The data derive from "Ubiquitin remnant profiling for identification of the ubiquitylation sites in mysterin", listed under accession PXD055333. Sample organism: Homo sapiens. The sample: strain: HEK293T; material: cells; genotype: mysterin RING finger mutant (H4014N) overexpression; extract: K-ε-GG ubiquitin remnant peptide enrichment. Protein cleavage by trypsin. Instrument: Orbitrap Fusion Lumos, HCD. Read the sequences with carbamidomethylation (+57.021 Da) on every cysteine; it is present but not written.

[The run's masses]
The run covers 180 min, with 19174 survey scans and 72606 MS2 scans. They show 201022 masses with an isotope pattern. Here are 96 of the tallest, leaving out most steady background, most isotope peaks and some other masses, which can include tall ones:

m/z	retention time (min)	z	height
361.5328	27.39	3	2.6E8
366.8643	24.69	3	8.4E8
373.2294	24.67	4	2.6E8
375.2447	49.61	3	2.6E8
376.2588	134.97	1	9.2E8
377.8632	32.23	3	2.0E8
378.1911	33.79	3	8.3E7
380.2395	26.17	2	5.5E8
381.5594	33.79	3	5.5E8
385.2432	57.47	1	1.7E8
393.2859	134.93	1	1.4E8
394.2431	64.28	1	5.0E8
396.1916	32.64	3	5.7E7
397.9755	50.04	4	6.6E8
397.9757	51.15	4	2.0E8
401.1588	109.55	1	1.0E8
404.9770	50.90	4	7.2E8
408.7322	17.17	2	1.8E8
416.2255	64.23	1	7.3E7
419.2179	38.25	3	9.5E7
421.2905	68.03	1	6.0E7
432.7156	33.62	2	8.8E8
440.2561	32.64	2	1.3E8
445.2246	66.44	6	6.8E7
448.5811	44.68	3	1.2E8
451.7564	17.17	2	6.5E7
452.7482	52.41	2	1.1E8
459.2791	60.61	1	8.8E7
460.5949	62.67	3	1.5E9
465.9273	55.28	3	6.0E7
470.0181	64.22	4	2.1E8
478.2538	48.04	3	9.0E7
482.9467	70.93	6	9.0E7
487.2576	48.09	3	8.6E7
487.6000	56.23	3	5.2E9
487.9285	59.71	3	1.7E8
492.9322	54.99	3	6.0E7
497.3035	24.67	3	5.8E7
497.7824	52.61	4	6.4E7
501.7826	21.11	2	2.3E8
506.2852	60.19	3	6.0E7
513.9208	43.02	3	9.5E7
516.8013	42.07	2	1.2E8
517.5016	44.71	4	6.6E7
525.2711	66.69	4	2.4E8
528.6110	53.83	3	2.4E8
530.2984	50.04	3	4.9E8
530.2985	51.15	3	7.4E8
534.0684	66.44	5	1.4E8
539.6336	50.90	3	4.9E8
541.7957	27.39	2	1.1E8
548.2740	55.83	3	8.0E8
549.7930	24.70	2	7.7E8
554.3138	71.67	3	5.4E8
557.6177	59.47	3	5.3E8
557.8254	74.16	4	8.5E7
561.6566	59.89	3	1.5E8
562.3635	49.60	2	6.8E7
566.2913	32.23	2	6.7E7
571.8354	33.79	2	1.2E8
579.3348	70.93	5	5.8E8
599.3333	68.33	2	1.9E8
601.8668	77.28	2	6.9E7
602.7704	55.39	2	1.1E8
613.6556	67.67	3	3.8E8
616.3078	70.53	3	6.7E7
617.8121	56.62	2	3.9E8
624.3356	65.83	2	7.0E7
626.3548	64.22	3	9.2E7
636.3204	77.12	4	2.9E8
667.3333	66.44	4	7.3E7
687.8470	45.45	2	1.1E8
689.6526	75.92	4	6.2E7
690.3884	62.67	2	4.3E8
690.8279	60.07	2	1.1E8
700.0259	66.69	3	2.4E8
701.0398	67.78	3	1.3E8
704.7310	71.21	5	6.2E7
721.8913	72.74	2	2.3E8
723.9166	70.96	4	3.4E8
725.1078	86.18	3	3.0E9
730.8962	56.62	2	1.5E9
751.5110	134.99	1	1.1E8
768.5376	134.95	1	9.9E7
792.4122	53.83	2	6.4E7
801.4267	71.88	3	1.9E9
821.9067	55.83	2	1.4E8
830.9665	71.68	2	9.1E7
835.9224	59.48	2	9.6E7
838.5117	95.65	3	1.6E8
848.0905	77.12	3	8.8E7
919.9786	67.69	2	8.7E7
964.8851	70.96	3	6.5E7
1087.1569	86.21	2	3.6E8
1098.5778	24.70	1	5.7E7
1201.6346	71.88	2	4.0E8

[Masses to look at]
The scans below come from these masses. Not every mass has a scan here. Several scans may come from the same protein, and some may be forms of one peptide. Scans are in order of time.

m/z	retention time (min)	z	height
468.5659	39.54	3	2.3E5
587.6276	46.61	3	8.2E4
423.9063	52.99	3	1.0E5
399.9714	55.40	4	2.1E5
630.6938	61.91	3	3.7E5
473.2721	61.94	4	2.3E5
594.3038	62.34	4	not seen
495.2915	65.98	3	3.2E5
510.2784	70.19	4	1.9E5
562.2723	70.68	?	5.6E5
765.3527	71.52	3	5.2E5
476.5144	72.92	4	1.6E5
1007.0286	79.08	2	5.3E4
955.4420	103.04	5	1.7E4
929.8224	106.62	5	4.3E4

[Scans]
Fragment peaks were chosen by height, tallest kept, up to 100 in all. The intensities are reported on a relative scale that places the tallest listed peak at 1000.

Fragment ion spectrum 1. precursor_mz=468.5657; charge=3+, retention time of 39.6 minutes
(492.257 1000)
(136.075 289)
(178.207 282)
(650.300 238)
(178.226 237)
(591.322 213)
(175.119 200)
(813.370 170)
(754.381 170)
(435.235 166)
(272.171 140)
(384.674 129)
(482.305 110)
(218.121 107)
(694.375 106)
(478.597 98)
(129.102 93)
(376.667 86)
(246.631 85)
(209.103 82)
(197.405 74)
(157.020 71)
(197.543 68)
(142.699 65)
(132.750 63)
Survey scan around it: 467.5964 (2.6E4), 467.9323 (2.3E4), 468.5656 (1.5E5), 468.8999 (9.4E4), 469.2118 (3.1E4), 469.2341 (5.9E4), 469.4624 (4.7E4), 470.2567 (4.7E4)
Best match: GGAQHAQYVGPYR
Match probability: 90%
Source protein: Serine/threonine-protein kinase BRSK2 (BRSK2, Q8IWQ3)
Fragment matches:
imm(Y) 136.075
y1 175.119
internal-HA 209.103
y3(2+) 218.121
y4(2+) 246.631
y3 435.235
y4 492.257
y5 591.322
b7 650.300
y6 754.381
b8 813.370

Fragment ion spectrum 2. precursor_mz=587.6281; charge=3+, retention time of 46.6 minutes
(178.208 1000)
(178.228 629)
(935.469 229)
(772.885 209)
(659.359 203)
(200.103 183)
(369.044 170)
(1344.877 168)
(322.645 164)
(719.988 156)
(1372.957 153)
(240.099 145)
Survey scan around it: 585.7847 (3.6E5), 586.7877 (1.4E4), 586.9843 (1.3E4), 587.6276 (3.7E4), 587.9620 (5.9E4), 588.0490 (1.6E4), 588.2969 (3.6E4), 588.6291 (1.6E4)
Best match: AQQQLEQEFNQK(+114.04)R
Match probability: 90%
Source protein: Rab GTPase-binding effector protein 1 (RABEP1, Q15276)
Fragment matches:
b2 200.103
y4 659.359
y11-17(2+) 772.885
y6 935.469

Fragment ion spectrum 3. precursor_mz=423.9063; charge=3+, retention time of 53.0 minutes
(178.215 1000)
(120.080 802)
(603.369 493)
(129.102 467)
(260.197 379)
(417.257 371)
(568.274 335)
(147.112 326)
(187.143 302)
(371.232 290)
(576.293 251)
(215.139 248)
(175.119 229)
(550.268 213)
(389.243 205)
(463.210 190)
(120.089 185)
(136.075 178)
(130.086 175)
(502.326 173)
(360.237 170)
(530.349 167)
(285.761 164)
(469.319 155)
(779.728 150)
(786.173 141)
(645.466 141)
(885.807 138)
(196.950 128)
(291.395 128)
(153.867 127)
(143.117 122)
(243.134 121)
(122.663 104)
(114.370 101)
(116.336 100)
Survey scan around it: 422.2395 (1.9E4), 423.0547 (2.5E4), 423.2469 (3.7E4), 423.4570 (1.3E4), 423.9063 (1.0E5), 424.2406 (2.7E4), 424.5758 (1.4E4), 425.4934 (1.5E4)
Best match: LSHETVTIELK
Match probability: 99%
Source protein: Small nuclear ribonucleoprotein Sm D1 (SNRPD1, P62314)
Fragment matches:
y1-18 129.102
y1-17 130.086
y1 147.112
y2 260.197
y3-18 371.232
y3 389.243
y4 502.326
b5-18 550.268
b5 568.274
y5 603.369

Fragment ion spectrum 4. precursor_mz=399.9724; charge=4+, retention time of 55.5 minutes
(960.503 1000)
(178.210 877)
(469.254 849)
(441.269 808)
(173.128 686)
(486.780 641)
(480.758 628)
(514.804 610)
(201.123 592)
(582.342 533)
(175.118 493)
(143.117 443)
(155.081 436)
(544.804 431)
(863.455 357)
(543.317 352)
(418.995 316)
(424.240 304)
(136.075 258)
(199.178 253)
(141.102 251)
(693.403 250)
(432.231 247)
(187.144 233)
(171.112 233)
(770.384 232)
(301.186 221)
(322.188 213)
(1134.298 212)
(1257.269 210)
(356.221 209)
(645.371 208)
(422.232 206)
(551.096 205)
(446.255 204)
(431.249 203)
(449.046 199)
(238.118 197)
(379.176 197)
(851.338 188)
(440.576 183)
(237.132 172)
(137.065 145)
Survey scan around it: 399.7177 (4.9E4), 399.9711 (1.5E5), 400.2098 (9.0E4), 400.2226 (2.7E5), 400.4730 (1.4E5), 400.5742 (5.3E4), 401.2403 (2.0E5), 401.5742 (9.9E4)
Best match: GPGPTVKPSGHLFFR
Match probability: 99%
Source protein: BRO1 domain-containing protein BROX (BROX, Q5VW32)
Fragment matches:
b2 155.081
y1 175.118
y2 322.188
y7(2+) 432.231
y3 469.254
y8(2+) 480.758
y9(2+) 544.804
y4 582.342
y7 863.455
y8 960.503

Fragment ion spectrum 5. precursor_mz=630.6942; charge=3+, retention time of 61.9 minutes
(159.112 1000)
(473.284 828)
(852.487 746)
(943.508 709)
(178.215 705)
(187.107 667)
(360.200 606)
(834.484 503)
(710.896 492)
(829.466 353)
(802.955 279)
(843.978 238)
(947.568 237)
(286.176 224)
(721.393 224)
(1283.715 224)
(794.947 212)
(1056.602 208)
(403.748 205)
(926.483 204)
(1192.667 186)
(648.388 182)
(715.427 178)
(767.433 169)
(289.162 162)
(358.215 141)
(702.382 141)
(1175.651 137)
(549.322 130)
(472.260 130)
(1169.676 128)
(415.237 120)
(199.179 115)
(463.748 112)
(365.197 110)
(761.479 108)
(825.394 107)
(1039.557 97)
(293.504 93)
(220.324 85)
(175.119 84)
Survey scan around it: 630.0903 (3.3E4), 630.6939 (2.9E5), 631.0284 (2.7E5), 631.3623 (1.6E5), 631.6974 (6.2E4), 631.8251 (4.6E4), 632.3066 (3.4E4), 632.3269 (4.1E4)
Best match: SVVALHNLINNK(+114.04)IANR
Match probability: 99%
Source protein: 26S proteasome non-ATPase regulatory subunit 7 (PSMD7, P51665)
Fragment matches:
a2 159.112
y1 175.119
b2 187.107
b3 286.176
y2 289.162
y5(2+) 358.215
y3 360.200
y6(2+) 415.237
y7-17(2+) 463.748
y7(2+) 472.260
y4 473.284
y11-17(2+) 702.382
y11(2+) 710.896
y5 715.427
b7 721.393
y12(2+) 767.433
y13(2+) 802.955
y6 829.466
b8 834.484
y14-17(2+) 843.978
y14(2+) 852.487
y7-17 926.483
y7 943.508
b9 947.568
y8-17 1039.557
y8 1056.602
y9 1169.676
b11 1175.651
y10 1283.715

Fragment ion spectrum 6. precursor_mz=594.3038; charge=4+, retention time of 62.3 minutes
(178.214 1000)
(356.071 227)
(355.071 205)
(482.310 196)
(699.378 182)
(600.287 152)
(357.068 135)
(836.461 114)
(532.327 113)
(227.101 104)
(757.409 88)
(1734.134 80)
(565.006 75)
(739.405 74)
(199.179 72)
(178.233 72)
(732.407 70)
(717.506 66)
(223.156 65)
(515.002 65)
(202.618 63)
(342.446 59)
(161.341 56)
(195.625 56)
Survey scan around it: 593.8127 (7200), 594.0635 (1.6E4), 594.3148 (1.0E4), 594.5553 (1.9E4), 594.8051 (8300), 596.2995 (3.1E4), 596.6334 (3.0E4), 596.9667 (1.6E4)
Best match: HIWYIGGK(+114.04)NEPEPEQPIPR
Match probability: 60%
Other candidates: another sequence or form (confidence 40%)
Source protein: Serine/threonine-protein kinase BRSK2 (BRSK2, Q8IWQ3), if the peptide is right
Fragment matches:
a2 223.156
y4 482.310
b4 600.287
y6 739.405
y7 836.461

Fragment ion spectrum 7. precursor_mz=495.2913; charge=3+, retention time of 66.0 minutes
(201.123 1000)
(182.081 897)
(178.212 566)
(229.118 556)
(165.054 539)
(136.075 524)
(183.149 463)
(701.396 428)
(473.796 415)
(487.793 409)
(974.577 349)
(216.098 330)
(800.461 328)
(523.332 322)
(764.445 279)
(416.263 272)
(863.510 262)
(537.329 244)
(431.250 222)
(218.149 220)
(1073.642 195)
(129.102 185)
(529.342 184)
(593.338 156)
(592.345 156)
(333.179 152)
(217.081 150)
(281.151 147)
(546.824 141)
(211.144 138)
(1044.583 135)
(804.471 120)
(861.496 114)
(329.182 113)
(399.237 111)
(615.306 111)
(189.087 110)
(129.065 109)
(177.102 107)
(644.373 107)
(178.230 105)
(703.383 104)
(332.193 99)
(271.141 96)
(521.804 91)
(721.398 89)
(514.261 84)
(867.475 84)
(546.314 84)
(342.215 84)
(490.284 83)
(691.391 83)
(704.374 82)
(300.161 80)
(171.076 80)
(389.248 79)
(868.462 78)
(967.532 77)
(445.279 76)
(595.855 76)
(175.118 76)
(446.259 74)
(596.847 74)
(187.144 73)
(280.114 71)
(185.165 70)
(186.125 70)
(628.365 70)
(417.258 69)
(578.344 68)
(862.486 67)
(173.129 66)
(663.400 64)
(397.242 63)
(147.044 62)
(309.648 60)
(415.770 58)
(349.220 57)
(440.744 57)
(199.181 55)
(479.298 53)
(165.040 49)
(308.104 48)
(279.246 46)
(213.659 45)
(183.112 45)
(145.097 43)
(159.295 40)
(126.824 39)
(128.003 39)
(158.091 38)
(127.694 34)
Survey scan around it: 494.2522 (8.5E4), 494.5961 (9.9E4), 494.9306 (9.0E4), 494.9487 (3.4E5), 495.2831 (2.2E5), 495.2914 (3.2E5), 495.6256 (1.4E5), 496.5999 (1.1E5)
Best match: TNIIK(+114.04)VGDLGIAR
Match probability: 90%
Source protein: Serine/threonine-protein kinase Nek4 (NEK4, P51957)
Fragment matches:
y1-17 158.091
y1 175.118
b2 216.098
b3 329.182
y3-17 342.215
y4-17 399.237
y4 416.263
y9(2+) 521.804
y5 529.342
y10(2+) 578.344
y6 644.373
y7 701.396
y8 800.461

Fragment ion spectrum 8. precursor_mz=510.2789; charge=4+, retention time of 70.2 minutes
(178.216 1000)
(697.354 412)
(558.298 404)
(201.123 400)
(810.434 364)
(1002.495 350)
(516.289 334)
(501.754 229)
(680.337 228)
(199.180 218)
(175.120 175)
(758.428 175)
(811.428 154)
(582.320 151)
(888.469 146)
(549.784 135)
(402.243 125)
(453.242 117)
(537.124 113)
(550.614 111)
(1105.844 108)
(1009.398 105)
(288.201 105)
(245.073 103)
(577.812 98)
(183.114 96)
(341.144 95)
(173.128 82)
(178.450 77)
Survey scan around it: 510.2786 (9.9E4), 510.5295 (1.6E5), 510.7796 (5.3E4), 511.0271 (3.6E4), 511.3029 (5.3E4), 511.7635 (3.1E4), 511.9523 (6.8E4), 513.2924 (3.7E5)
Best match: DLKPENLLLDEK(+114.04)NNIR
Match probability: 99%
Source protein: Serine/threonine-protein kinase BRSK2 (BRSK2, Q8IWQ3) (or a close relative)
Fragment matches:
y1 175.120
a2 201.123
y2 288.201
internal-PEN 341.144
y3 402.243
y7(2+) 501.754
y4 516.289
y8-17(2+) 549.784
y8(2+) 558.298
b6-17 680.337
b6 697.354
y5 758.428
b7 810.434
y7 1002.495

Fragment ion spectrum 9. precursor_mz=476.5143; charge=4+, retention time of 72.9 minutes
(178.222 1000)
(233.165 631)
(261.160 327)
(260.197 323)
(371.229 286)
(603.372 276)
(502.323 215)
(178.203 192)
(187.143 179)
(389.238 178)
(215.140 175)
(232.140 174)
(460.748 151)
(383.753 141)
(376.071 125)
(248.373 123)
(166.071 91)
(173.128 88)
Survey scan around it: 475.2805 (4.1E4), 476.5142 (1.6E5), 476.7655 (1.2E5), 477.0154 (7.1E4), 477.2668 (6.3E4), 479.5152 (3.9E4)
Compared with scan 3, the neutral mass is about 633.33 Da heavier. The peaks in common include that scan's y2, y3, y4 and y5.
Best match: FLMK(+114.04)LSHETVTIELK
Match probability: 90%
Source protein: Small nuclear ribonucleoprotein Sm D1 (SNRPD1, P62314)
Fragment matches:
internal-TI-28 187.143
internal-TI 215.140
a2 233.165
y2 260.197
b2 261.160
y3-18 371.229
y3 389.238
y4 502.323
y5 603.372

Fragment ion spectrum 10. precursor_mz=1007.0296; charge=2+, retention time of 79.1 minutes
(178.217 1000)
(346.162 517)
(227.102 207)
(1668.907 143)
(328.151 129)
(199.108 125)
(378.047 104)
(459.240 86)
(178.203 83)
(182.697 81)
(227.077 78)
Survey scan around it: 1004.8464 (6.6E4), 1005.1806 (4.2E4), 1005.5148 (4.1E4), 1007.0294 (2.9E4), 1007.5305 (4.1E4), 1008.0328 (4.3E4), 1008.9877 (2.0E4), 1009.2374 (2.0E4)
Best match: AILNDTK(+114.04)LTDINQLPET
Match probability: 60%
Other candidates: another sequence or form (confidence 40%)
Source protein: Rab GTPase-binding effector protein 1 (RABEP1, Q15276), if the peptide is right
Fragment matches:
y3-18 328.151
y3 346.162
y4 459.240

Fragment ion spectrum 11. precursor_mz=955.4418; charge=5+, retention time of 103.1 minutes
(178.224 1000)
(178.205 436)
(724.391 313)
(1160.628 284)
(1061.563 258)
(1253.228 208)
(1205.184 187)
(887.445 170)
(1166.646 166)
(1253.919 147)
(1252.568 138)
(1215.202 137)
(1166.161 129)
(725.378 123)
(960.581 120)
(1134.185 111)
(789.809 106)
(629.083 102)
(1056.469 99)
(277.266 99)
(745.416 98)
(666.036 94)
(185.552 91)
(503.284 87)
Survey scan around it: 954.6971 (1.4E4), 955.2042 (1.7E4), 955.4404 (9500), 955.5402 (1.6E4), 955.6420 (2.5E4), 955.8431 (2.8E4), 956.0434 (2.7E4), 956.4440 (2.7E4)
Best match: KVLDVSNSFAVPFDEDDKDDSVWFLDHDYLENMYGMFK(+114.04)K
Match probability: 55%
Other candidates: KVLDVSNSFAVPFDEDDKDDSVWFLDHDYLENMYGMFKK(+114.04) (confidence 5%); another sequence or form (confidence 40%)
Too few site-determining ions to place the modification firmly.
Source protein: 26S proteasome non-ATPase regulatory subunit 7 (PSMD7, P51665), if the peptide is right
Fragment matches (first sequence):
y5 724.391
y6 887.445
b10 1061.563
b11 1160.628
y28(3+) 1205.184
b32(3+) 1252.568

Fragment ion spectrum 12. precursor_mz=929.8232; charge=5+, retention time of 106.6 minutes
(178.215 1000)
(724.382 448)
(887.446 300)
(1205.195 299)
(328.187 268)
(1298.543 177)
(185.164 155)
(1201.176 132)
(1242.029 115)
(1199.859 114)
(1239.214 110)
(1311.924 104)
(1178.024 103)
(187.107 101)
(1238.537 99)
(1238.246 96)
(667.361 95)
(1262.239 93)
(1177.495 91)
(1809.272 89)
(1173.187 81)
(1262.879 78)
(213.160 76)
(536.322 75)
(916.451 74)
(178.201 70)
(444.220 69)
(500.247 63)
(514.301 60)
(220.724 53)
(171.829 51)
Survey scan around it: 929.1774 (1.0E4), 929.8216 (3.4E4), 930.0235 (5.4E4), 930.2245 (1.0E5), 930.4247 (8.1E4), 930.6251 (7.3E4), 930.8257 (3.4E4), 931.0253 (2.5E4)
Best match: VLDVSNSFAVPFDEDDKDDSVWFLDHDYLENMYGMFK(+114.04)K
Match probability: 60%
Other candidates: another sequence or form (confidence 40%)
Source protein: 26S proteasome non-ATPase regulatory subunit 7 (PSMD7, P51665), if the peptide is right
Fragment matches:
a2 185.164
b2 213.160
b3 328.187
y3 536.322
y4 667.361
y5 724.382
y6 887.446
b9-17 916.451
y28(3+) 1205.195

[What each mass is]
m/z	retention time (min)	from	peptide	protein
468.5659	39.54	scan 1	GGAQHAQYVGPYR	BRSK2
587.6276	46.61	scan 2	AQQQLEQEFNQK(+114.04)R	RABEP1
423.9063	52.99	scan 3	LSHETVTIELK	SNRPD1
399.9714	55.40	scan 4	GPGPTVKPSGHLFFR	BROX
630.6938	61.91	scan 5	SVVALHNLINNK(+114.04)IANR	PSMD7
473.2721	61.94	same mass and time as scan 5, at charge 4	SVVALHNLINNK(+114.04)IANR	PSMD7
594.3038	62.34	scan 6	HIWYIGGK(+114.04)NEPEPEQPIPR (uncertain)	BRSK2, if the peptide is right
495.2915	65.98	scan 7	TNIIK(+114.04)VGDLGIAR	NEK4
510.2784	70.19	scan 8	DLKPENLLLDEK(+114.04)NNIR	BRSK2 (or a close relative)
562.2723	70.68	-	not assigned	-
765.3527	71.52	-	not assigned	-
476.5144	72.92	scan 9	FLMK(+114.04)LSHETVTIELK	SNRPD1
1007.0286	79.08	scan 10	AILNDTK(+114.04)LTDINQLPET (uncertain)	RABEP1, if the peptide is right
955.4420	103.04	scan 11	KVLDVSNSFAVPFDEDDKDDSVWFLDHDYLENMYGMFK(+114.04)K (uncertain)	PSMD7, if the peptide is right
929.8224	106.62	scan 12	VLDVSNSFAVPFDEDDKDDSVWFLDHDYLENMYGMFK(+114.04)K (uncertain)	PSMD7, if the peptide is right

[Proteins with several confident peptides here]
- Scans 1 and 8: 2 peptides of Serine/threonine-protein kinase BRSK2 (BRSK2, Q8IWQ3). These scans cover residues 8-20 and 141-156 of its 736 residues. 1 of the peptides could also come from a close relative. Scan 6 may belong here too.
- Scans 3 and 9: 2 peptides of Small nuclear ribonucleoprotein Sm D1 (SNRPD1, P62314). These scans cover residues 6-20 of its 119 residues.